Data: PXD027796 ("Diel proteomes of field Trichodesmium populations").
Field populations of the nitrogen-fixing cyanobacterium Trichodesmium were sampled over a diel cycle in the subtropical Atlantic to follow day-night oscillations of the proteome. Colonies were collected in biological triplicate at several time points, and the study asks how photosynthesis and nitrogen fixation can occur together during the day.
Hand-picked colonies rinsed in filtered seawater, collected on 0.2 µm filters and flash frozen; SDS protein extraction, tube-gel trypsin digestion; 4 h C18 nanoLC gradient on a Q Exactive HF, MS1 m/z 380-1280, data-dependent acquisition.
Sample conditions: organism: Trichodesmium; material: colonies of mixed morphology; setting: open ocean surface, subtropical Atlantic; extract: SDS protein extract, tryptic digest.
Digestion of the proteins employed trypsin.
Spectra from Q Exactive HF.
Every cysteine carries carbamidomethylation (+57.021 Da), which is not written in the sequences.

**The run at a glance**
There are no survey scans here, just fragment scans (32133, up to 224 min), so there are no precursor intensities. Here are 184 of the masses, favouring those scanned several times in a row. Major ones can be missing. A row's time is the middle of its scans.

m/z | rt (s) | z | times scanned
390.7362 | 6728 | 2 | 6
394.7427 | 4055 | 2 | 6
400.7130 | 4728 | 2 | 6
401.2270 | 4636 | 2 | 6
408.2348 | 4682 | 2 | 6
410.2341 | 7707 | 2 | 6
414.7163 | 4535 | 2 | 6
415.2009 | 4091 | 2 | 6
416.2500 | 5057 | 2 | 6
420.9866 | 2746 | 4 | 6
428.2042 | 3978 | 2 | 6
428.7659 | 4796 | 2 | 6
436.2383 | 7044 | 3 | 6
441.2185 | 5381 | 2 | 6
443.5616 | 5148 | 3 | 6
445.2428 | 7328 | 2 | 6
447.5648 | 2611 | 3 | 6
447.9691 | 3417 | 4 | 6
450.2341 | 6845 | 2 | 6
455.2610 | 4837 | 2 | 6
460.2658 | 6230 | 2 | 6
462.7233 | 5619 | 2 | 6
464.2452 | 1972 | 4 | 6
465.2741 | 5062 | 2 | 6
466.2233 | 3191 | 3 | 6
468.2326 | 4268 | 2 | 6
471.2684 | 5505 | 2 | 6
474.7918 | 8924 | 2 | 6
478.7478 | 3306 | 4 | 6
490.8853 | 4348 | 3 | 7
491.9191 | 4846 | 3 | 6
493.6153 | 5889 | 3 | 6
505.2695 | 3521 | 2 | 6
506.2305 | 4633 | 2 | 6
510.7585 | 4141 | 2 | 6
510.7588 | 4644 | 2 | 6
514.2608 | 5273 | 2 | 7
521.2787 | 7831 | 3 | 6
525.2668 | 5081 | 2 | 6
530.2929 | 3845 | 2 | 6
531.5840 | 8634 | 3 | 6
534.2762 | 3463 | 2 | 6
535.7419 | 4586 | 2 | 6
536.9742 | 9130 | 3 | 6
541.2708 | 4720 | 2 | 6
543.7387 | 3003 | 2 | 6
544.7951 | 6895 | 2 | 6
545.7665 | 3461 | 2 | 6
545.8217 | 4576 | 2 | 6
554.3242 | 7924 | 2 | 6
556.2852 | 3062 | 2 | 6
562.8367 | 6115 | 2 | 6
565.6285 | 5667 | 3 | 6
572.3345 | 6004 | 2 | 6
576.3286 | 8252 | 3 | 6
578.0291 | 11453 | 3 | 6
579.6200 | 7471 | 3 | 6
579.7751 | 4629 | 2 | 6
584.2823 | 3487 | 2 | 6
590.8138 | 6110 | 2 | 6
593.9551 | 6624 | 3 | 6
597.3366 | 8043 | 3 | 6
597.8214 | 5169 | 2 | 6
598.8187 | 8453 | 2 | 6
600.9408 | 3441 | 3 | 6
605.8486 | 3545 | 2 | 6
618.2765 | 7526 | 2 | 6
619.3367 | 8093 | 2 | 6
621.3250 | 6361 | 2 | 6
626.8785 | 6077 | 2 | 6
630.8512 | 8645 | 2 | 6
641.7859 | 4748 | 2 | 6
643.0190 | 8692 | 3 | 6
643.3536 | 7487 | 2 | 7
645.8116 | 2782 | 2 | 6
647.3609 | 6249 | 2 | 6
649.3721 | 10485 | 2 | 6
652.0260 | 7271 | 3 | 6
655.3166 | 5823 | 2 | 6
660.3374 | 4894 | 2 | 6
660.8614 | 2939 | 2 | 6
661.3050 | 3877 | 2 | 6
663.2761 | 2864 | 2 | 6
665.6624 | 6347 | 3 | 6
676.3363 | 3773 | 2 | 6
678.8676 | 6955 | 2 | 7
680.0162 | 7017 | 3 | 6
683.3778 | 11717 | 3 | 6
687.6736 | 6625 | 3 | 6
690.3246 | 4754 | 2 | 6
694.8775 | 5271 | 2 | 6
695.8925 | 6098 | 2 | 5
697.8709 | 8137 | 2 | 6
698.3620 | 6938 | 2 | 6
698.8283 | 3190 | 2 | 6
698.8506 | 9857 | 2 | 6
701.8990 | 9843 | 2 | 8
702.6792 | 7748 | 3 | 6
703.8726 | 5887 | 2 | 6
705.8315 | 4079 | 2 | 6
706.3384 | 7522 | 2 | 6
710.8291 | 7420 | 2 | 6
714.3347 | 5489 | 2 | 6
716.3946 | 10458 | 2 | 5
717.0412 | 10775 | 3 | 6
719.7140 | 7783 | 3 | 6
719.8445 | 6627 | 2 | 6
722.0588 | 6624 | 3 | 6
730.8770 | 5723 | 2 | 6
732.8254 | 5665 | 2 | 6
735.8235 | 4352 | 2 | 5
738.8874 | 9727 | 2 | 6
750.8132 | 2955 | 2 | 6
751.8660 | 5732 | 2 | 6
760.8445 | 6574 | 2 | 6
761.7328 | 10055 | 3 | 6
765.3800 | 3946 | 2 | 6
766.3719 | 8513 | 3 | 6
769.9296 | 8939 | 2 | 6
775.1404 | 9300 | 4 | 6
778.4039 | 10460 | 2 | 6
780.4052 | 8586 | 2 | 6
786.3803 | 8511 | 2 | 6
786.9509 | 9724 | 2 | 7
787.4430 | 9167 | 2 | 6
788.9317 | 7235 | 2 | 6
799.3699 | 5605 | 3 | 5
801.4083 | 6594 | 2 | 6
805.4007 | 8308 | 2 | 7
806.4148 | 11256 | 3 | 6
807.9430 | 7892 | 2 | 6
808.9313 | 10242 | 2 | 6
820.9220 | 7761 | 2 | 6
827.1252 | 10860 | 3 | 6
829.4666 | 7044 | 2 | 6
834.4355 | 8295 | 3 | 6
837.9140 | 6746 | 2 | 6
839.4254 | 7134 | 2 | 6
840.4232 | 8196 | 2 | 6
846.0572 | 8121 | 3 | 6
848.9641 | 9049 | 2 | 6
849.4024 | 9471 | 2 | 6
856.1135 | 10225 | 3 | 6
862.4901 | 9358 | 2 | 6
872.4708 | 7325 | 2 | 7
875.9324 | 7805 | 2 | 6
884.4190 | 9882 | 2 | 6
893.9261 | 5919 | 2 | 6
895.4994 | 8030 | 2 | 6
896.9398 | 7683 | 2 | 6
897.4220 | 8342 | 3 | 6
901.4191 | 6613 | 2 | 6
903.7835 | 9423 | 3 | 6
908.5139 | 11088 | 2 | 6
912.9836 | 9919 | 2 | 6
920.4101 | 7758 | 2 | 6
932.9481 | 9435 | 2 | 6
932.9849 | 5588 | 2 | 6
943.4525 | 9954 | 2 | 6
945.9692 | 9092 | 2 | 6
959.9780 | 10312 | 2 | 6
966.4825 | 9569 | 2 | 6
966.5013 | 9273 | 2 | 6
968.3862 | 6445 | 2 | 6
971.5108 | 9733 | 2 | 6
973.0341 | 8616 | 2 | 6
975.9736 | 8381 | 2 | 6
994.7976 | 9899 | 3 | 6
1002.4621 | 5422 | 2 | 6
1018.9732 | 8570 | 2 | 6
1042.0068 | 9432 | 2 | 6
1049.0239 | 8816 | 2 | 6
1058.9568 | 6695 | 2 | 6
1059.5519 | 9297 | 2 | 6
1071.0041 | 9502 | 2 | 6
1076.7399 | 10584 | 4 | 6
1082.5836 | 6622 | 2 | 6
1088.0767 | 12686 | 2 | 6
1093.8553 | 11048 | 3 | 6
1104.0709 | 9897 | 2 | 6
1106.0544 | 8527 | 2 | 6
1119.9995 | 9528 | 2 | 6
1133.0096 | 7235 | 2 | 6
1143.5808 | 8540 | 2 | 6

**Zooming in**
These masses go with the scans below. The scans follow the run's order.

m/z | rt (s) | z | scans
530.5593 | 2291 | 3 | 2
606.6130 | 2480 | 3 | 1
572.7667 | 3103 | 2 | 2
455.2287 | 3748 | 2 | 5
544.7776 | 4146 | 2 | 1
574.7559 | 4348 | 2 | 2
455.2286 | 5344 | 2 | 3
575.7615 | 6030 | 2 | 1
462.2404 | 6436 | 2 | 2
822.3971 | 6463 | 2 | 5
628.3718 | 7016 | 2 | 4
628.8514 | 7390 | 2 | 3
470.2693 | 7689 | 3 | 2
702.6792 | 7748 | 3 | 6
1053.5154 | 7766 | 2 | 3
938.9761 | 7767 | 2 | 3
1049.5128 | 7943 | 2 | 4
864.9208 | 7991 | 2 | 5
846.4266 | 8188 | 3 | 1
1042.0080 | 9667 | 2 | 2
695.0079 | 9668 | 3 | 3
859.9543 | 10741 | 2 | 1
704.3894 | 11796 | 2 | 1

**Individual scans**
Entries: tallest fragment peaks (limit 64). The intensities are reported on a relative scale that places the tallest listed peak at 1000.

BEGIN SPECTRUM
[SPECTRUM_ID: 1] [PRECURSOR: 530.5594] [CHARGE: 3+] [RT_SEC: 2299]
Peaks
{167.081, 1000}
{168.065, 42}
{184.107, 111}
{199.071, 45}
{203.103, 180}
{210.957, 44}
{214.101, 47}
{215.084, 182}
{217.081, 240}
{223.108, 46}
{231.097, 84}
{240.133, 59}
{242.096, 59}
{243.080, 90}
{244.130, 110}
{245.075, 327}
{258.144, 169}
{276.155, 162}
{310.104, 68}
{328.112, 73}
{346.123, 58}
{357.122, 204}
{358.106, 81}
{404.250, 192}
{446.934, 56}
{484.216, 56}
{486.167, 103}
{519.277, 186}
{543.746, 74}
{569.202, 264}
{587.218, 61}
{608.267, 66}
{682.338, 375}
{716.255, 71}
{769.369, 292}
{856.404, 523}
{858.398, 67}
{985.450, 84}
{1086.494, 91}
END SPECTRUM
Peak assignments: no assignments
ID: unidentified

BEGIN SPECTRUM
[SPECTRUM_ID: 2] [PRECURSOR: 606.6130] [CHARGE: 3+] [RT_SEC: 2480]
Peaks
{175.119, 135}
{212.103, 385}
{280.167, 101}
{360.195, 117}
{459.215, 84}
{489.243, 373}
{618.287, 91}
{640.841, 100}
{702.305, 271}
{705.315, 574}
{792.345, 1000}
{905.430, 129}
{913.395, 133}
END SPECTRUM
Peak assignments:
* 175.12 = y(1) +R
* 360.20 = y(3) +NA
* 489.24 = y(4) +E
* 618.29 = y(5) +E
* 705.32 = y(6) +S
* 792.35 = y(7) +S
* 905.43 = y(8) +I
* 459.22 = b(4)
* 702.31 = b(6) +EN
* 913.40 = b(8) +PN
* 212.10 = int. NP
ID: SNKEENPNISSEENAR
Assignment confidence: firm, 99%

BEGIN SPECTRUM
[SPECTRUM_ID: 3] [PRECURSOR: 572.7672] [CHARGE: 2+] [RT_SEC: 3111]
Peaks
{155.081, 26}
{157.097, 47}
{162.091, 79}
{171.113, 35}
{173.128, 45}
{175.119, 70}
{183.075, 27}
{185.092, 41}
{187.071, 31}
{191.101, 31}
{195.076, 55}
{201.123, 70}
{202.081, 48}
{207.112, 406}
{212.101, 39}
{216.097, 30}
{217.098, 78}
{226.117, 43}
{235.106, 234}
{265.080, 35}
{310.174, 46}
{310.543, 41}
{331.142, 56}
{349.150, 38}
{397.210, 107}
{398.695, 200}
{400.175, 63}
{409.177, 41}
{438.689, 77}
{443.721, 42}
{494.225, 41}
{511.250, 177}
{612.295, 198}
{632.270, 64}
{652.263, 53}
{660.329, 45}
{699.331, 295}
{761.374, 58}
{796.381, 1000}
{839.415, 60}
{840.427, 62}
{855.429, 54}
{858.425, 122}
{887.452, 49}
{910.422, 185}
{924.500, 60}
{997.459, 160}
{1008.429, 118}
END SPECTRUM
Peak assignments:
* 310.17 = y(2) +YK
* 397.21 = y(3) +S
* 511.25 = y(4) +N
* 612.30 = y(5) +T
* 699.33 = y(6) +S
* 796.38 = y(7) +P
* 398.70 = y(7)++
* 910.42 = y(8) +N
* 997.46 = y(9) +S
* 235.11 = b(2) +FS
* 349.15 = b(3) +N
* 494.23 = y(4)-NH3
* 217.10 = b(2)-H2O
* 331.14 = b(3)-H2O
* 207.11 = a(2)
* 157.10 = int. PS-CO
* 185.09 = int. PS
* 202.08 = int. SN
* 212.10 = int. NP
* 216.10 = int. TN
ID: FSNPSTNSYK
Assignment confidence: firm, 99%

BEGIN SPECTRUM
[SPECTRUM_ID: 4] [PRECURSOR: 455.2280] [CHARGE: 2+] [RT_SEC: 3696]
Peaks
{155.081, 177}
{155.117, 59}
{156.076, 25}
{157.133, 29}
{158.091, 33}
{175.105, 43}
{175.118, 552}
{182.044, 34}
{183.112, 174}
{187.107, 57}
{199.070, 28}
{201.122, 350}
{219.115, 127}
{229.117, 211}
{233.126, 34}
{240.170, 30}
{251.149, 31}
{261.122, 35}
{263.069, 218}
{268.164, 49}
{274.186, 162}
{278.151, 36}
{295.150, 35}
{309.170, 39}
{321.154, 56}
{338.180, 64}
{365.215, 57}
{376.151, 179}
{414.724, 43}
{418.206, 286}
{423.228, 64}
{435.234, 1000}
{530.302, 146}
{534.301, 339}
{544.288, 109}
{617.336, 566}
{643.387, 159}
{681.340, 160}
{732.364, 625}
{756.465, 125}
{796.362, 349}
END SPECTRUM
Peak assignments:
* 175.12 = y(1) +R
* 338.18 = y(2) +Y
* 435.23 = y(3) +P
* 534.30 = y(4) +V
* 681.34 = y(5) +M[Oxidation]
* 796.36 = y(6) +D
* 229.12 = b(2) +LD
* 376.15 = b(3) +M[Oxidation]
* 158.09 = y(1)-NH3
* 321.15 = y(2)-NH3
* 418.21 = y(3)-NH3
* 617.34 = y(5)-CH4SO
* 732.36 = y(6)-CH4SO
* 201.12 = a(2)
* 423.23 = precursor-CH4SO++
* 233.13 = int. PY-CO
* 261.12 = int. PY
* 263.07 = int. DM[Oxidation]
ID: LDM[Oxidation]VPYR
Assignment confidence: firm, 99%

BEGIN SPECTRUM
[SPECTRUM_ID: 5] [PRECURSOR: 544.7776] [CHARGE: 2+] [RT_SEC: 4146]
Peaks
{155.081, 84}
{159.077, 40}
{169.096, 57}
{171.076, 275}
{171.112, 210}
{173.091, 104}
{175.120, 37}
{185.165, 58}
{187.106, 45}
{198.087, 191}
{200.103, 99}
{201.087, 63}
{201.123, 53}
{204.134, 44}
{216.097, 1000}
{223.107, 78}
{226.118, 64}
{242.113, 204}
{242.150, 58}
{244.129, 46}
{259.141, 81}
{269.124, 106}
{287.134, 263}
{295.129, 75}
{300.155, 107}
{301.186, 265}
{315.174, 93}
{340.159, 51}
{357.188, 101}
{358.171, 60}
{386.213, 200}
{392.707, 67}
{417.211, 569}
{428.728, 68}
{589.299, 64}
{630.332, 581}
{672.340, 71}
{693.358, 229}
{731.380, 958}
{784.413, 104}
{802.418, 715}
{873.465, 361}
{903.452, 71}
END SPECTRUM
Peak assignments:
* 223.11 = y(2) +GF
* 417.21 = y(4) +PP
* 630.33 = y(6) +GR
* 731.38 = y(7) +T
* 802.42 = y(8) +A
* 216.10 = b(3) +SGA
* 287.13 = b(4) +A
* 358.17 = b(5) +A
* 672.34 = b(8) +TGR
* 357.19 = y(7)-H2O++
* 784.41 = y(8)-H2O
* 392.71 = y(8)-H2O++
* 198.09 = b(3)-H2O
* 269.12 = b(4)-H2O
* 340.16 = b(5)-H2O
* 259.14 = a(4)
* 155.08 = int. PG
* 159.08 = int. TG
* 173.09 = int. AT
* 200.10 = int. GAA
* 226.12 = int. AAT-H2O
* 244.13 = int. AAT
* 315.17 = int. TGR
* 386.21 = int. ATGR
ID: SGAAATGRPPGF
Assignment confidence: firm, 99%

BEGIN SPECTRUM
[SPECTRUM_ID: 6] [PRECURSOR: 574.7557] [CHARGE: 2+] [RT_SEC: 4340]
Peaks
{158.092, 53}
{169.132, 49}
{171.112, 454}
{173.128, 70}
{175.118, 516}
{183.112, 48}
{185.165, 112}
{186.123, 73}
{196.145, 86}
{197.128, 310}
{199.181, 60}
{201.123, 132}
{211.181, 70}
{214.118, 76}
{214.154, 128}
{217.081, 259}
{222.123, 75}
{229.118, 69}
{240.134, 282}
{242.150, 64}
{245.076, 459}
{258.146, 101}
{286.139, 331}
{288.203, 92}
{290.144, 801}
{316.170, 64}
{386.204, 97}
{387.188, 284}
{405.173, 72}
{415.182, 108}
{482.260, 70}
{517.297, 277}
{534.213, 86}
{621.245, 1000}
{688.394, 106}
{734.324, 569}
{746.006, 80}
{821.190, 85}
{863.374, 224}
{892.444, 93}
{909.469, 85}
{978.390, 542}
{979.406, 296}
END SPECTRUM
Peak assignments:
* 175.12 = y(1) +R
* 290.14 = y(2) +D
* 405.17 = y(3) +D
* 534.21 = y(4) +E
* 621.25 = y(5) +S
* 734.32 = y(6) +L
* 863.37 = y(7) +E
* 978.39 = y(8) +D
* 171.11 = b(2) +GL
* 286.14 = b(3) +D
* 415.18 = b(4) +E
* 158.09 = y(1)-NH3
* 258.15 = a(3)
* 387.19 = a(4)
* 173.13 = int. LS-CO
* 183.11 = int. LS-H2O
* 201.12 = int. LS
* 217.08 = int. SE
* 229.12 = int. LD
* 245.08 = int. DE
ID: GLDELSEDDR
Assignment confidence: firm, 99%

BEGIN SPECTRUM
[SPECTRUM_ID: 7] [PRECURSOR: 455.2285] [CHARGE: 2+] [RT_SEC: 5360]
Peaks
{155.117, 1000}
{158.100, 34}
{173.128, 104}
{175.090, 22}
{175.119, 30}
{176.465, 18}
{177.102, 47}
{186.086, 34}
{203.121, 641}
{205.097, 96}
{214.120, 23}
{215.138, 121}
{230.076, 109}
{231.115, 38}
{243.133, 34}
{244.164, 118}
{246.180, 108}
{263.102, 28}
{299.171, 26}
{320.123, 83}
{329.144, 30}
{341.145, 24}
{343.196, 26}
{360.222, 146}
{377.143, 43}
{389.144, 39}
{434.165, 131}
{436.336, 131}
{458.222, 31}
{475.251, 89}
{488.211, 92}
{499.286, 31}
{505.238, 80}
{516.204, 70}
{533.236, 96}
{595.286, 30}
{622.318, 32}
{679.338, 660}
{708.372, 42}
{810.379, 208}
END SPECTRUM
Peak assignments:
* 246.18 = y(2) +VK
* 360.22 = y(3) +N
* 475.25 = y(4) +D
* 622.32 = y(5) +F
* 679.34 = y(6) +G
* 810.38 = y(7) +M
* 231.12 = b(2) +VM
* 343.20 = y(3)-NH3
* 458.22 = y(4)-NH3
* 203.12 = a(2)
* 177.10 = int. GF-CO
* 205.10 = int. GF
* 214.12 = int. NV
* 230.08 = int. DN
* 263.10 = int. FD
* 320.12 = int. GFD
* 329.14 = int. DNV
* 377.14 = int. FDN
* 434.17 = int. GFDN
ID: VMGFDNVK
Assignment confidence: firm, 99%

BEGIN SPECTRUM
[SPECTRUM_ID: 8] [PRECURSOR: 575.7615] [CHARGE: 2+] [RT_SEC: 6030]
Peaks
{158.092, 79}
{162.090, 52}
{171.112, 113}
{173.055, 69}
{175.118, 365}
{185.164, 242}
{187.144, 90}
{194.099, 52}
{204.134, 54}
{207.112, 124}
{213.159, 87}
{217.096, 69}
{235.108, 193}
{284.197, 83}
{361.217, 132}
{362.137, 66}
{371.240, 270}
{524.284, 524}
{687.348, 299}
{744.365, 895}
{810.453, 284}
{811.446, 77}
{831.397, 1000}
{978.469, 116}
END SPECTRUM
Peak assignments:
* 175.12 = y(1) +R
* 361.22 = y(3) +SV
* 524.28 = y(4) +Y
* 687.35 = y(5) +Y
* 744.37 = y(6) +G
* 831.40 = y(7) +S
* 978.47 = y(8) +F
* 173.06 = b(2) +GD
* 158.09 = y(1)-NH3
* 207.11 = int. FS-CO
* 217.10 = int. FS-H2O
* 235.11 = int. FS
ID: GDFSGYYSVR
Assignment confidence: firm, 99%

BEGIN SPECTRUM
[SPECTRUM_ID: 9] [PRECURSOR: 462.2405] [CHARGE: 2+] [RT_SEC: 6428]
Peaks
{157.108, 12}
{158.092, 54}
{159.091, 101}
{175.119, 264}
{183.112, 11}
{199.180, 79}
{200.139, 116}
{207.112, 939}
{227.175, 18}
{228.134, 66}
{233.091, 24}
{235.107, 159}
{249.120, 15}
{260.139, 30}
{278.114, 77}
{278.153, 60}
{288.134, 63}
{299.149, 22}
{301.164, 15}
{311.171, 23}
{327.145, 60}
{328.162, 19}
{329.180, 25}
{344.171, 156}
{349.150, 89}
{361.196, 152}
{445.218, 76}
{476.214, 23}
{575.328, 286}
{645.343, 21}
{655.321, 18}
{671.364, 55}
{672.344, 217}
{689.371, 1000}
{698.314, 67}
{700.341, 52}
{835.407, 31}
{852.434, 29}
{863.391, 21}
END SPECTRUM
Peak assignments:
* 175.12 = y(1) +R
* 361.20 = y(2) +W
* 575.33 = y(4) +IT
* 689.37 = y(5) +N
* 852.43 = y(6) +Y
* 235.11 = b(2) +AY
* 349.15 = b(3) +N
* 157.11 = y(1)-H2O
* 158.09 = y(1)-NH3
* 344.17 = y(2)-NH3
* 445.22 = y(3)-NH3
* 671.36 = y(5)-H2O
* 672.34 = y(5)-NH3
* 835.41 = y(6)-NH3
* 207.11 = a(2)
* 200.14 = int. NI-CO
* 228.13 = int. NI
* 260.14 = int. TW-CO
* 278.11 = int. YN
* 288.13 = int. TW
* 311.17 = int. NIT-H2O
* 329.18 = int. NIT
* 159.09 = W immonium
ID: AYNITWR
Assignment confidence: firm, 99%

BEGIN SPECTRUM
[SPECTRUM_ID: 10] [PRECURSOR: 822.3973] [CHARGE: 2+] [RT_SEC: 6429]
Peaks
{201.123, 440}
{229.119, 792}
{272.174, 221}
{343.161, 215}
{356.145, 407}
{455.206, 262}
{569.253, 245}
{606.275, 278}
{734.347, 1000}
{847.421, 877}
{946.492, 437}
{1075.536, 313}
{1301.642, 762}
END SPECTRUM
Peak assignments:
* 606.28 = y(5)
* 734.35 = y(6) +Q
* 847.42 = y(7) +L
* 946.49 = y(8) +V
* 1075.54 = y(9) +E
* 1301.64 = y(11) +PE
* 229.12 = b(2) +VE
* 343.16 = b(3) +N
* 569.25 = b(5) +PE
* 201.12 = a(2)
* 356.15 = int. PEE
ID: VENPEEVLQSNETR
Assignment confidence: firm, 99%

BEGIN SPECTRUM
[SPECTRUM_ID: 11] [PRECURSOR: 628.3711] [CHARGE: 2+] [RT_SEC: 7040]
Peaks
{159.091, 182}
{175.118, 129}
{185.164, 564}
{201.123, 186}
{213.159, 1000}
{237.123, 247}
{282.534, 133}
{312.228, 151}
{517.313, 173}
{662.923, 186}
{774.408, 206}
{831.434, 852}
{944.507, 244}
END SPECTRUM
Peak assignments:
* 175.12 = y(1) +R
* 517.31 = y(5)
* 774.41 = y(8) +GAE
* 831.43 = y(9) +G
* 944.51 = y(10) +L
* 213.16 = b(2) +VL
* 312.23 = b(3) +V
* 185.16 = a(2)
ID: VLVLGGAEGATLR
Assignment confidence: good, 85%

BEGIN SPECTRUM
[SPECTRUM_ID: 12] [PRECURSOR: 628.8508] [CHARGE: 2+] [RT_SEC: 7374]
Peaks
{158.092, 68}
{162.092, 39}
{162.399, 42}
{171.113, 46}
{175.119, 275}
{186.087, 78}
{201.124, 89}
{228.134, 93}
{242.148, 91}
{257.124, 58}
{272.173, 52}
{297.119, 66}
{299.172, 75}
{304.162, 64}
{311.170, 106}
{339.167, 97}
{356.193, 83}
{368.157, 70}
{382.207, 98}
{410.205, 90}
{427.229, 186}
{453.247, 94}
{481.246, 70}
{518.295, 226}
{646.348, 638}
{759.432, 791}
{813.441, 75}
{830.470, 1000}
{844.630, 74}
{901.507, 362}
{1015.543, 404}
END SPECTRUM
Peak assignments:
* 175.12 = y(1) +R
* 304.16 = y(2) +E
* 518.30 = y(4) +TI
* 646.35 = y(5) +Q
* 759.43 = y(6) +I
* 830.47 = y(7) +A
* 901.51 = y(8) +A
* 1015.54 = y(9) +N
* 242.15 = b(3) +AGL
* 356.19 = b(4) +N
* 427.23 = b(5) +A
* 158.09 = y(1)-NH3
* 813.44 = y(7)-NH3
* 339.17 = b(4)-NH3
* 410.21 = b(5)-NH3
* 481.25 = b(6)-NH3
* 171.11 = int. GL
* 186.09 = int. NA
* 228.13 = int. LN
* 257.12 = int. NAA
* 299.17 = int. LNA
ID: AGLNAAIQTIER
Assignment confidence: firm, 99%

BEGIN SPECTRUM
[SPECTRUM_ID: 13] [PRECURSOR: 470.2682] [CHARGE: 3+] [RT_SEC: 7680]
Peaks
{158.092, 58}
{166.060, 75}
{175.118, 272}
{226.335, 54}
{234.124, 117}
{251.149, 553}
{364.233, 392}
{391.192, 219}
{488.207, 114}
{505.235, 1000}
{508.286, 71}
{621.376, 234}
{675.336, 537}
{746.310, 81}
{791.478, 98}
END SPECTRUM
Peak assignments:
* 175.12 = y(1) +R
* 391.19 = y(3) +SE
* 505.24 = y(4) +N
* 675.34 = y(6) +GI
* 251.15 = b(2) +IH
* 364.23 = b(3) +L
* 621.38 = b(6) +LSG
* 791.48 = b(8) +LG
* 158.09 = y(1)-NH3
* 488.21 = y(4)-NH3
ID: IHLLSGLGINSER
Assignment confidence: firm, 99%

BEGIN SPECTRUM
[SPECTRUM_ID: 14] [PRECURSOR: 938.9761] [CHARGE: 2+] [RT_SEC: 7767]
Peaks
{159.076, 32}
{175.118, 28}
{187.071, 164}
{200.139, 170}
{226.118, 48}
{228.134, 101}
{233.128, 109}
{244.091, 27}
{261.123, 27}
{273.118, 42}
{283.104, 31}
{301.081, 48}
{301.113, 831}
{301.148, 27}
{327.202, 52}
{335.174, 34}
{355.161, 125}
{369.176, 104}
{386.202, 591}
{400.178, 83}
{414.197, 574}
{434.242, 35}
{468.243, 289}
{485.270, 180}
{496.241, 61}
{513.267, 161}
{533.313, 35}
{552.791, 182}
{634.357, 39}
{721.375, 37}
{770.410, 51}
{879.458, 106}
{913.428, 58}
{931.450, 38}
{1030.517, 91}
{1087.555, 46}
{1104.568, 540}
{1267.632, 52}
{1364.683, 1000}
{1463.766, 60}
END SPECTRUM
Peak assignments:
* 335.17 = y(3) +GMK
* 434.24 = y(4) +V
* 533.31 = y(5) +V
* 634.36 = y(6) +T
* 879.46 = y(9) +GTS
* 1104.57 = y(11) +PQ
* 552.79 = y(11)++
* 1267.63 = y(12) +Y
* 1364.68 = y(13) +P
* 187.07 = b(2) +GE
* 301.11 = b(3) +N
* 414.20 = b(4) +I
* 513.27 = b(5) +V
* 261.12 = y(2)-NH3
* 283.10 = b(3)-H2O
* 496.24 = b(5)-NH3
* 159.08 = a(2)
* 273.12 = a(3)
* 386.20 = a(4)
* 485.27 = a(5)
* 200.14 = int. NI-CO
* 226.12 = int. PQ
* 228.13 = int. NI
* 244.09 = int. EN
* 327.20 = int. NIV
ID: GENIVPYPQGTSTVVGMK
Assignment confidence: firm, 99%

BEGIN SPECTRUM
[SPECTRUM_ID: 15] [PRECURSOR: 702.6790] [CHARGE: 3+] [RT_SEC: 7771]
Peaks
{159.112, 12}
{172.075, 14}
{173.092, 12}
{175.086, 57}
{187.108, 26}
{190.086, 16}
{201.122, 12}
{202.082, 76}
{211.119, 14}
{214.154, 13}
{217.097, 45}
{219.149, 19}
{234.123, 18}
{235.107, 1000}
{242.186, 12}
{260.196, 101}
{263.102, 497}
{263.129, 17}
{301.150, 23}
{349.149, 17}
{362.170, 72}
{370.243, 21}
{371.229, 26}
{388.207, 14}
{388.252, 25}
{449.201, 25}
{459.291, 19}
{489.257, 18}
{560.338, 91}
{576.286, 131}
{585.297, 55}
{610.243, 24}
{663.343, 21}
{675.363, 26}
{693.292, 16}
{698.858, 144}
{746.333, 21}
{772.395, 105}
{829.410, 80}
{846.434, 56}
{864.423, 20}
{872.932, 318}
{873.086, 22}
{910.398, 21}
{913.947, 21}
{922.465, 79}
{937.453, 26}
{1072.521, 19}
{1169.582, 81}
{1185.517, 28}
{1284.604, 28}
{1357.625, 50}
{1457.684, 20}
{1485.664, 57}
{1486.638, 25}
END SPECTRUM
Peak assignments:
* 260.20 = y(2) +IK
* 388.25 = y(3) +Q
* 459.29 = y(4) +A
* 560.34 = y(5) +T
* 675.36 = y(6) +D
* 846.43 = y(8) +GN
* 1072.52 = y(10) +PE
* 1169.58 = y(11) +P
* 585.30 = y(11)++
* 663.34 = y(12)++ +R
* 698.86 = y(13)++ +A
* 772.40 = y(14)++ +F
* 829.41 = y(15)++ +N
* 872.93 = y(16)++ +S
* 922.47 = y(17)++ +V
* 263.10 = b(2) +DF
* 362.17 = b(3) +V
* 449.20 = b(4) +S
* 937.45 = b(8)
* 242.19 = y(2)-H2O
* 370.24 = y(3)-H2O
* 371.23 = y(3)-NH3
* 576.29 = y(11)-H2O++
* 864.42 = y(16)-NH3++
* 913.95 = y(17)-NH3++
* 693.29 = b(6)-NH3
* 235.11 = a(2)
* 159.11 = int. VS-CO
* 173.09 = int. TA
* 187.11 = int. VS
* 202.08 = int. SN
* 301.15 = int. VSN
* 349.15 = int. SNF
* 489.26 = int. NFAR
* 610.24 = int. PPEGND
ID: DFVSNFARPPEGNDTAQIK
Assignment confidence: firm, 99%

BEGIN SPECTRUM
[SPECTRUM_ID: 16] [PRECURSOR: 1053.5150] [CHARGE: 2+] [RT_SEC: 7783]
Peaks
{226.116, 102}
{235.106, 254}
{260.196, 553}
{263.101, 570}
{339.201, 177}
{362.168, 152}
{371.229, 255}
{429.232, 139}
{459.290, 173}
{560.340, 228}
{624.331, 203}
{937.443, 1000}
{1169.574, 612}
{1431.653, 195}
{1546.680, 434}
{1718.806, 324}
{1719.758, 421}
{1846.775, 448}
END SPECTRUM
Same neutral mass as scan 15, at another charge and at about the same time. Shared peaks include scan 15's b(2), b(3), b(8), y(2), y(4), y(5) and y(11).
Peak assignments:
* 260.20 = y(2) +IK
* 459.29 = y(4) +AQ
* 560.34 = y(5) +T
* 1169.57 = y(11)
* 263.10 = b(2) +DF
* 362.17 = b(3) +V
* 937.44 = b(8)
* 1431.65 = b(13)
* 1546.68 = b(14) +D
* 371.23 = y(3)-NH3
* 235.11 = a(2)
ID: DFVSNFARPPEGNDTAQIK
Assignment confidence: good, 90%

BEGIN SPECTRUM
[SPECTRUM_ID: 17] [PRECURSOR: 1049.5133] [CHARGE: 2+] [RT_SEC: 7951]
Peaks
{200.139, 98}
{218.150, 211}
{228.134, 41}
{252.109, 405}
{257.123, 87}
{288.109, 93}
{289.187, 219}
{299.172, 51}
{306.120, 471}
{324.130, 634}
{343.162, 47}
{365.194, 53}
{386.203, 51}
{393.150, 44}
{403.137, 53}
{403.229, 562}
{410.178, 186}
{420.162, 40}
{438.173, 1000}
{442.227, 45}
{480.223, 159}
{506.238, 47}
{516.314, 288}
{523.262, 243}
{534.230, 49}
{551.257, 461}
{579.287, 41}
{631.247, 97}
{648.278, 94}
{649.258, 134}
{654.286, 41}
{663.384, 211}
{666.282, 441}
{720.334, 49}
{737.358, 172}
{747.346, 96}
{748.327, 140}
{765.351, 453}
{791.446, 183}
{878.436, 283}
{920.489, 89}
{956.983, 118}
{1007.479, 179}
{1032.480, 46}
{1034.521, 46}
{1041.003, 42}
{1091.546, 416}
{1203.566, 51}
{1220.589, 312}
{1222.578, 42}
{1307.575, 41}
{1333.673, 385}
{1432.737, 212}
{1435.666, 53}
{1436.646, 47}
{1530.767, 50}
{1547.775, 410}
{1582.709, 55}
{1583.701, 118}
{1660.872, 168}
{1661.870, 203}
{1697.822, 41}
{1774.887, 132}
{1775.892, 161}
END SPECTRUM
Peak assignments:
* 218.15 = y(2) +AK
* 289.19 = y(3) +A
* 403.23 = y(4) +N
* 516.31 = y(5) +I
* 663.38 = y(6) +F
* 791.45 = y(7) +Q
* 920.49 = y(8) +E
* 1034.52 = y(9) +N
* 1091.55 = y(10) +G
* 1220.59 = y(11) +E
* 1333.67 = y(12) +L
* 1432.74 = y(13) +V
* 1547.78 = y(14) +D
* 1774.89 = y(16) +NI
* 324.13 = b(3) +GEH
* 438.17 = b(4) +N
* 551.26 = b(5) +I
* 666.28 = b(6) +D
* 765.35 = b(7) +V
* 878.44 = b(8) +L
* 1007.48 = b(9) +E
* 1307.58 = b(12) +GNE
* 1582.71 = b(14) +QF
* 200.14 = y(2)-H2O
* 386.20 = y(4)-NH3
* 1203.57 = y(11)-NH3
* 306.12 = b(3)-H2O
* 420.16 = b(4)-H2O
* 534.23 = b(5)-NH3
* 648.28 = b(6)-H2O
* 649.26 = b(6)-NH3
* 747.35 = b(7)-H2O
* 748.33 = b(7)-NH3
* 410.18 = a(4)
* 523.26 = a(5)
* 737.36 = a(7)
* 1041.00 = precursor-NH3++
* 228.13 = int. NI
* 252.11 = int. HN
* 257.12 = int. NAA
* 299.17 = int. INA
* 343.16 = int. NID
* 365.19 = int. HNI
* 442.23 = int. NIDV
* 480.22 = int. HNID
* 1775.89 = y(16) iso1
ID: GEHNIDVLEGNEQFINAAK
Assignment confidence: firm, 99%

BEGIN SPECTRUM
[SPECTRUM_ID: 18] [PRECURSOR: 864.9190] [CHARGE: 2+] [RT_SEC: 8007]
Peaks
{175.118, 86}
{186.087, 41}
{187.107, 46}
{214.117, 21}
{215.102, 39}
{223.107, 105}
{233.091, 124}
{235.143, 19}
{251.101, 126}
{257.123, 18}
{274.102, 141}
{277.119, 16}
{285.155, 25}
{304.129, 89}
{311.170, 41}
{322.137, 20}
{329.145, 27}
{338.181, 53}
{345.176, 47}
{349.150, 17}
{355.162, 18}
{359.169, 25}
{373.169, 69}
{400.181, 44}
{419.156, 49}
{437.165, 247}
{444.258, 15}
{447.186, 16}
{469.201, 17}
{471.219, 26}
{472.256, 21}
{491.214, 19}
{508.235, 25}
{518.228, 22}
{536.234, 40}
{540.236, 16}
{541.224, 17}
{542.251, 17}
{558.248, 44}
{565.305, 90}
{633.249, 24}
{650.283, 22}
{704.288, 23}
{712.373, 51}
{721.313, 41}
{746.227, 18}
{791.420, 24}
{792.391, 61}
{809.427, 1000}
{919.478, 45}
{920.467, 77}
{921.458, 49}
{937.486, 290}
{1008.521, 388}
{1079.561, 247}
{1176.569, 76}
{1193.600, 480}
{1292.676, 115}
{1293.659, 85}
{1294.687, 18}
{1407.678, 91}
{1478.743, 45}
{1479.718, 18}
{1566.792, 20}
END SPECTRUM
Peak assignments:
* 175.12 = y(1) +R
* 338.18 = y(2) +Y
* 565.31 = y(5) +GGI
* 712.37 = y(6) +F
* 809.43 = y(7) +P
* 937.49 = y(8) +Q
* 1008.52 = y(9) +A
* 1079.56 = y(10) +A
* 1193.60 = y(11) +N
* 1292.68 = y(12) +V
* 1478.74 = y(14) +AD
* 251.10 = b(2) +YS
* 322.14 = b(3) +A
* 437.17 = b(4) +D
* 536.23 = b(5) +V
* 721.31 = b(7) +NA
* 920.47 = y(8)-NH3
* 1176.57 = y(11)-NH3
* 233.09 = b(2)-H2O
* 304.13 = b(3)-H2O
* 419.16 = b(4)-H2O
* 518.23 = b(5)-H2O
* 633.25 = b(6)-NH3
* 704.29 = b(7)-NH3
* 223.11 = a(2)
* 508.24 = a(5)
* 186.09 = int. NA
* 187.11 = int. DV-CO
* 214.12 = int. VN
* 215.10 = int. DV
* 257.12 = int. NAA
* 274.10 = int. SAD
* 285.16 = int. VNA
* 329.15 = int. DVN
* 359.17 = int. PFGG
* 373.17 = int. SADV
* 400.18 = int. ADVN
* 472.26 = int. PFGGI
ID: YSADVNAAQPFGGIYR
Assignment confidence: firm, 99%

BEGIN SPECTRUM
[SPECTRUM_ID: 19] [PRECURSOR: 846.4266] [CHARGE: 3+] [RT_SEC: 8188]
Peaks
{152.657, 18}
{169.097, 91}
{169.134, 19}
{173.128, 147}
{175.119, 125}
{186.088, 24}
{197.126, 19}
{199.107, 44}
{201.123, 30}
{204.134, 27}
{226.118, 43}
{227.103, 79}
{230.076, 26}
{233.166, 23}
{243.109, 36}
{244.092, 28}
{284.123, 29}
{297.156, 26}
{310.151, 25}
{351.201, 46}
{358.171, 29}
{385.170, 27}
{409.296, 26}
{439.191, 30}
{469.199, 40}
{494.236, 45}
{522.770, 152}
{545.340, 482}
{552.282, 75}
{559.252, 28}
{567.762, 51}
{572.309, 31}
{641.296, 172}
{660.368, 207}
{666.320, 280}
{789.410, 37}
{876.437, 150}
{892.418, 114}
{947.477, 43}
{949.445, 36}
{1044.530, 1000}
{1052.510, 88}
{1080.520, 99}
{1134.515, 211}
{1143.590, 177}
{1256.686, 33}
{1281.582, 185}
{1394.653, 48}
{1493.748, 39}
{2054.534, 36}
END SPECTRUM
Peak assignments: no assignments
ID: unassigned

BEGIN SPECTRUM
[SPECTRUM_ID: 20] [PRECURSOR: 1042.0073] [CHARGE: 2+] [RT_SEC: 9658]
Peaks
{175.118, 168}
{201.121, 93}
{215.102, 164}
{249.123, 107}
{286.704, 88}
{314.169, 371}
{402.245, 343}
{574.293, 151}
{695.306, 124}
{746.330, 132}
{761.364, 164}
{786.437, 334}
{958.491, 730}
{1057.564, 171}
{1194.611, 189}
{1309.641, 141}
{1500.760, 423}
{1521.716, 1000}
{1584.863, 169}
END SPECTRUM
Peak assignments:
* 175.12 = y(1) +R
* 402.25 = y(3) +LN
* 574.29 = y(5) +GD
* 786.44 = y(7) +VI
* 958.49 = y(9) +GD
* 1057.56 = y(10) +V
* 1194.61 = y(11) +H
* 1309.64 = y(12) +D
* 1521.72 = y(14) +PD
* 761.36 = y(14)++
* 215.10 = b(2) +VD
* 314.17 = b(3) +V
* 249.12 = int. FT
ID: VDVFTPDDHVGDVIGDLNR
Assignment confidence: firm, 99%

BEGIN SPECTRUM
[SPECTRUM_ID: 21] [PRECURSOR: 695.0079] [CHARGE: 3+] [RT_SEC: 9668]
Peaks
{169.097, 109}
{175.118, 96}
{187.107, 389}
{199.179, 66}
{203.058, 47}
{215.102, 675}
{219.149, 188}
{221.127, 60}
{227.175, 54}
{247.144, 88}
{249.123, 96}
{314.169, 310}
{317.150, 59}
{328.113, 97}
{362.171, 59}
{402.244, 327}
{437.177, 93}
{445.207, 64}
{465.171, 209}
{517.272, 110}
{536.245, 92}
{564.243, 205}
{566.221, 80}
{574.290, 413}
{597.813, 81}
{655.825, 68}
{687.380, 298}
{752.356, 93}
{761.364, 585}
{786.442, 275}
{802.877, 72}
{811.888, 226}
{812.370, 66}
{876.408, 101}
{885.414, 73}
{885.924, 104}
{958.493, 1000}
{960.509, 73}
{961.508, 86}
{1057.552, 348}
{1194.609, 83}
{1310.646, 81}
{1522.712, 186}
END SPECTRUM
Same neutral mass as scan 20, in a different charge state and at about the same time. Shared peaks include that scan's y(1), y(3), y(5), y(7), y(9), y(10), y(11) and y(14)++.
Peak assignments:
* 175.12 = y(1) +R
* 402.24 = y(3) +LN
* 517.27 = y(4) +D
* 574.29 = y(5) +G
* 687.38 = y(6) +I
* 786.44 = y(7) +V
* 958.49 = y(9) +GD
* 1057.55 = y(10) +V
* 1194.61 = y(11) +H
* 597.81 = y(11)++
* 761.36 = y(14)++ +PDD
* 811.89 = y(15)++ +T
* 885.41 = y(16)++ +F
* 215.10 = b(2) +VD
* 314.17 = b(3) +V
* 752.36 = y(14)-H2O++
* 802.88 = y(15)-H2O++
* 876.41 = y(16)-H2O++
* 187.11 = a(2)
* 219.15 = int. VF-CO
* 221.13 = int. FT-CO
* 247.14 = int. VF
* 249.12 = int. FT
* 328.11 = int. PDD
* 362.17 = int. DVF
* 465.17 = int. PDDH
ID: VDVFTPDDHVGDVIGDLNR
Assignment confidence: firm, 99%

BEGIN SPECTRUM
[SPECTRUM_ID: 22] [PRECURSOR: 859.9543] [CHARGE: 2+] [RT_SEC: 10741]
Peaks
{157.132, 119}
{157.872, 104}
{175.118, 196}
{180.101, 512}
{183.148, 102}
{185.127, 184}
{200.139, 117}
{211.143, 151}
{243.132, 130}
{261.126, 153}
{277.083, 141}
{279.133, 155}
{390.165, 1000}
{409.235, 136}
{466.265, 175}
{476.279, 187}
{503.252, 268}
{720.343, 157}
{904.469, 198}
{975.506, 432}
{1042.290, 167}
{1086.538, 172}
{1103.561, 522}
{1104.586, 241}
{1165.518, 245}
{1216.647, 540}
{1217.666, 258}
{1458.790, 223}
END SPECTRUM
Peak assignments:
* 175.12 = y(1) +R
* 720.34 = y(6)
* 904.47 = y(8) +AI
* 975.51 = y(9) +A
* 1103.56 = y(10) +Q
* 1216.65 = y(11) +L
* 390.17 = b(3) +VM[Oxidation]E[Methyl]
* 503.25 = b(4) +L
* 1086.54 = y(10)-NH3
* 157.13 = int. AI-CO
* 185.13 = int. AI
* 243.13 = int. IE
ID: VM[Oxidation]E[Methyl]LLQAAIED[Methyl]TVSR
Assignment confidence: speculative, 15%
Other candidates: VM[Oxidation]E[Methyl]LLQAAIE[Methyl]DTVSR, speculative, 10%
The doubt is over which residue is modified.

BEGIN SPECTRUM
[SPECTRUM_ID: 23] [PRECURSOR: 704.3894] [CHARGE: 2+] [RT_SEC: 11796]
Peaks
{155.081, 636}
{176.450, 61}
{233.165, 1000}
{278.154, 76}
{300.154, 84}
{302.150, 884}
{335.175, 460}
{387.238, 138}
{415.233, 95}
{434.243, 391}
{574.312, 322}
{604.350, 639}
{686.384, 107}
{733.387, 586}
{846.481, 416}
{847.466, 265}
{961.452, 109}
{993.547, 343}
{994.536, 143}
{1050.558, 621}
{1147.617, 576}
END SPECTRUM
Peak assignments:
* 278.15 = y(2) +MK
* 335.18 = y(3) +G
* 434.24 = y(4) +V
* 604.35 = y(6) +GI
* 733.39 = y(7) +E
* 846.48 = y(8) +I
* 993.55 = y(9) +F
* 1050.56 = y(10) +G
* 1147.62 = y(11) +P
* 574.31 = y(11)++
* 415.23 = b(4)
* 233.17 = a(2)
* 387.24 = a(4)
* 155.08 = int. PG
* 300.15 = int. IEG
* 302.15 = int. PGF
ID: FIPGFIEGIVGMK
Assignment confidence: firm, 99%

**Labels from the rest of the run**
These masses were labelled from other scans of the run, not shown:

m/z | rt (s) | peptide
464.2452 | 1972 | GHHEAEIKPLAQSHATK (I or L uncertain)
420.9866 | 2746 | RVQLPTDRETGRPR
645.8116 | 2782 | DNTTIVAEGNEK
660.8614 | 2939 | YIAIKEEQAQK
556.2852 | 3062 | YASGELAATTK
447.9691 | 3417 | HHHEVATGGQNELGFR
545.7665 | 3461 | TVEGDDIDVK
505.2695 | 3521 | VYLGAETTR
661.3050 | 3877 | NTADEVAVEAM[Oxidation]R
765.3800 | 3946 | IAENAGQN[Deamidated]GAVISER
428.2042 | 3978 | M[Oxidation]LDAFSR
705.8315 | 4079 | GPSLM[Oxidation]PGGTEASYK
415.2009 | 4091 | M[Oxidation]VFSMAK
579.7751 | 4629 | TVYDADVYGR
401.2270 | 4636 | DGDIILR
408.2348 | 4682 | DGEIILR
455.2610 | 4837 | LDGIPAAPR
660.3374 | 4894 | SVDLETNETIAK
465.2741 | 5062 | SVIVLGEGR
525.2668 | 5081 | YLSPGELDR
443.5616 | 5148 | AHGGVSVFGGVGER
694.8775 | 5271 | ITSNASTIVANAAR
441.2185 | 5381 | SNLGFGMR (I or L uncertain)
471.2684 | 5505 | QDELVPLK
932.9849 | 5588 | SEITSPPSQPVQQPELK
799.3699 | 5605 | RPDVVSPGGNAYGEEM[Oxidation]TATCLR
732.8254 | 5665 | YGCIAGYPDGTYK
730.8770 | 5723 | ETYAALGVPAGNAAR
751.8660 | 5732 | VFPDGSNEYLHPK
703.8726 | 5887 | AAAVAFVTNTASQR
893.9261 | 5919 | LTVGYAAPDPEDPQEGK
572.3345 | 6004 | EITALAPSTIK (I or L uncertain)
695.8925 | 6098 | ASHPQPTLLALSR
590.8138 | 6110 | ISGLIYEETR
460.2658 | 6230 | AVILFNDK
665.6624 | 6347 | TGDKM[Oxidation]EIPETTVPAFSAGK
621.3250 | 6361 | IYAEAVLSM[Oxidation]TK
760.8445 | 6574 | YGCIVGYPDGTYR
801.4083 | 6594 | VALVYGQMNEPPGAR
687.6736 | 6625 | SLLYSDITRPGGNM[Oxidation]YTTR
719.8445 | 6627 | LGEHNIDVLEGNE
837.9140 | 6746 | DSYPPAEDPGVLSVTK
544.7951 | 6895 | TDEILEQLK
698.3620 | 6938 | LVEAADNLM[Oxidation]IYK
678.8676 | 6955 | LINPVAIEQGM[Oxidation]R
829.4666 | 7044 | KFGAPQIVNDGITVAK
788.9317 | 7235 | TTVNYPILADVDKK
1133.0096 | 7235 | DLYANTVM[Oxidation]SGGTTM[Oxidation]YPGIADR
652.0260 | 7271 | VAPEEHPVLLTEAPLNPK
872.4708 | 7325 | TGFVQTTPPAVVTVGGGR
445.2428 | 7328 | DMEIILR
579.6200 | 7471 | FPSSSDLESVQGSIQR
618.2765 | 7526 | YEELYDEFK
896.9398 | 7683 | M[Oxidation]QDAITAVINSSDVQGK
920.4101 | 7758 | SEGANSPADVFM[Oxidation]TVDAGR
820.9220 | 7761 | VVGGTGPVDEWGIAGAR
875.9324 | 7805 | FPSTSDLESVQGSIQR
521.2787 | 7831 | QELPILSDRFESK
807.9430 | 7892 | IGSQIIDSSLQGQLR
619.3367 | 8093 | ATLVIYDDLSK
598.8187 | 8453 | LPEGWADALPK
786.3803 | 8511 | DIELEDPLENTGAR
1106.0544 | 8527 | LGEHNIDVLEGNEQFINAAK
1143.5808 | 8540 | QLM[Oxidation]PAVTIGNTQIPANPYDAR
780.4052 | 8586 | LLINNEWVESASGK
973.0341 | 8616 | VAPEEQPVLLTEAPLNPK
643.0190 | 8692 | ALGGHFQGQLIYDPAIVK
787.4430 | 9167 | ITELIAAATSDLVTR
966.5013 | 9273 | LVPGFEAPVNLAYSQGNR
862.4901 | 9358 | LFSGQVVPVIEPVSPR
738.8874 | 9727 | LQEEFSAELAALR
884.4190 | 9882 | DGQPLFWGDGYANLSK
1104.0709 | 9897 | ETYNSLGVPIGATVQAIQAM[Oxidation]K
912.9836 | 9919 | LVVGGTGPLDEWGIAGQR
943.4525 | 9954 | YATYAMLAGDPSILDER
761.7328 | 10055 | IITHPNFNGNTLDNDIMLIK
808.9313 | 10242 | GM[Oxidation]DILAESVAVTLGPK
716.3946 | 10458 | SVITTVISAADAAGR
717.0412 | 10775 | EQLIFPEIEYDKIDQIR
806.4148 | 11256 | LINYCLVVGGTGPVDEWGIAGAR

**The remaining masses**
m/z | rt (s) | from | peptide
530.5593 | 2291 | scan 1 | no label
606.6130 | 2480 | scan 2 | SNKEENPNISSEENAR
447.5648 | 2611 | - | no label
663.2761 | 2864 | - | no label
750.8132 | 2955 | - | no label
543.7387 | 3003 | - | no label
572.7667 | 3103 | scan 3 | FSNPSTNSYK
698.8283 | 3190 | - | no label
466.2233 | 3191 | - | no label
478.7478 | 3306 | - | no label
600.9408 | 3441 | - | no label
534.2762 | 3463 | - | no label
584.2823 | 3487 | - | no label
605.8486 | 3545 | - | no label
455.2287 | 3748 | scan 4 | LDM[Oxidation]VPYR
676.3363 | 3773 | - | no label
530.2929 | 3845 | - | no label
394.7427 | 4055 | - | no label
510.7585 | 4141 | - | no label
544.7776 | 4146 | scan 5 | SGAAATGRPPGF
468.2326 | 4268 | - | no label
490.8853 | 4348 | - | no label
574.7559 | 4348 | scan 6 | GLDELSEDDR
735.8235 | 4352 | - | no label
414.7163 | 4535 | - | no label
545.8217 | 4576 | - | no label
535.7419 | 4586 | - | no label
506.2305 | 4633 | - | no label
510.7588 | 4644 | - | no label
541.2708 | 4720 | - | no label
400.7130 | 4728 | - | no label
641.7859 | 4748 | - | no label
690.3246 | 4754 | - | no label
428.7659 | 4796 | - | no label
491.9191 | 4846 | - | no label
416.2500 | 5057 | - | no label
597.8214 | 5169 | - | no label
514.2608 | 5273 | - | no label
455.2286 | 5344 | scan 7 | VMGFDNVK
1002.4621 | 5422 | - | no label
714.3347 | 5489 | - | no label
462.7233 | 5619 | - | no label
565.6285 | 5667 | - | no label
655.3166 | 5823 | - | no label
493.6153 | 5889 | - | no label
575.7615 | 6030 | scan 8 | GDFSGYYSVR
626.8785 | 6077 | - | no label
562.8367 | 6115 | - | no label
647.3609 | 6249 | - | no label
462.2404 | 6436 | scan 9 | AYNITWR
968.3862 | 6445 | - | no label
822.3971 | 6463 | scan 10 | VENPEEVLQSNETR
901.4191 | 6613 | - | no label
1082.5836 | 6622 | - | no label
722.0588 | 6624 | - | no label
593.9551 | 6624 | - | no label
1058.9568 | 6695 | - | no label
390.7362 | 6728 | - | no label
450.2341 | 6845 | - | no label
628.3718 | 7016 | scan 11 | VLVLGGAEGATLR
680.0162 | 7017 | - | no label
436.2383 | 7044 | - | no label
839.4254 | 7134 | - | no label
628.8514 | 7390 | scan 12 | AGLNAAIQTIER
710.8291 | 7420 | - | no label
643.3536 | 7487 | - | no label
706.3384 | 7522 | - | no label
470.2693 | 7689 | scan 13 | IHLLSGLGINSER
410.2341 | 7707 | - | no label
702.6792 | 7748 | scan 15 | DFVSNFARPPEGNDTAQIK
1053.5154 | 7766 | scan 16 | DFVSNFARPPEGNDTAQIK
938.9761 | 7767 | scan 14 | GENIVPYPQGTSTVVGMK
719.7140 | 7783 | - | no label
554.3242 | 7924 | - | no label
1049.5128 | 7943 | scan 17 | GEHNIDVLEGNEQFINAAK
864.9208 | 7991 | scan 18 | YSADVNAAQPFGGIYR
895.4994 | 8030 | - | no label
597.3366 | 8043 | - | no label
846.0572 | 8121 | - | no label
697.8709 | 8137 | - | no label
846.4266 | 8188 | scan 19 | no label
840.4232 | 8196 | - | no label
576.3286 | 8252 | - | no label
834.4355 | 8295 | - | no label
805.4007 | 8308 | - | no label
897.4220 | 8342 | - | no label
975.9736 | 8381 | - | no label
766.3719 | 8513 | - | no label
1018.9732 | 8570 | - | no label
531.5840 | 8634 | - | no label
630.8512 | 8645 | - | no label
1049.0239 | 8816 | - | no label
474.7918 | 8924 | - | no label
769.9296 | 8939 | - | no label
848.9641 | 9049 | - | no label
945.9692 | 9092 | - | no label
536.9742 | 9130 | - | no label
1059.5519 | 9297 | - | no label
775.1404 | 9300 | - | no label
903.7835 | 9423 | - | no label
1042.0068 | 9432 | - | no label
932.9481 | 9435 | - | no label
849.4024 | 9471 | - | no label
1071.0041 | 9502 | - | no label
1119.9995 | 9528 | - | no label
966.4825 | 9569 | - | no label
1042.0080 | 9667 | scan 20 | VDVFTPDDHVGDVIGDLNR
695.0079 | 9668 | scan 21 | VDVFTPDDHVGDVIGDLNR
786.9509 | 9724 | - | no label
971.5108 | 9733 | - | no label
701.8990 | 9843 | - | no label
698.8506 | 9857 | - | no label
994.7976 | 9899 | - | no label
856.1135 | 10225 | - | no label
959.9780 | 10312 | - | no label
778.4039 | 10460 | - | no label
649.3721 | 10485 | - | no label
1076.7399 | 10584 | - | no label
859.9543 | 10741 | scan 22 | VM[Oxidation]E[Methyl]LLQAAIED[Methyl]TVSR (only a guess)
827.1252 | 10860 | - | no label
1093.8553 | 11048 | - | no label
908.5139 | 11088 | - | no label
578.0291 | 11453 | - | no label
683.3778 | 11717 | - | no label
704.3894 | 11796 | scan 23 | FIPGFIEGIVGMK
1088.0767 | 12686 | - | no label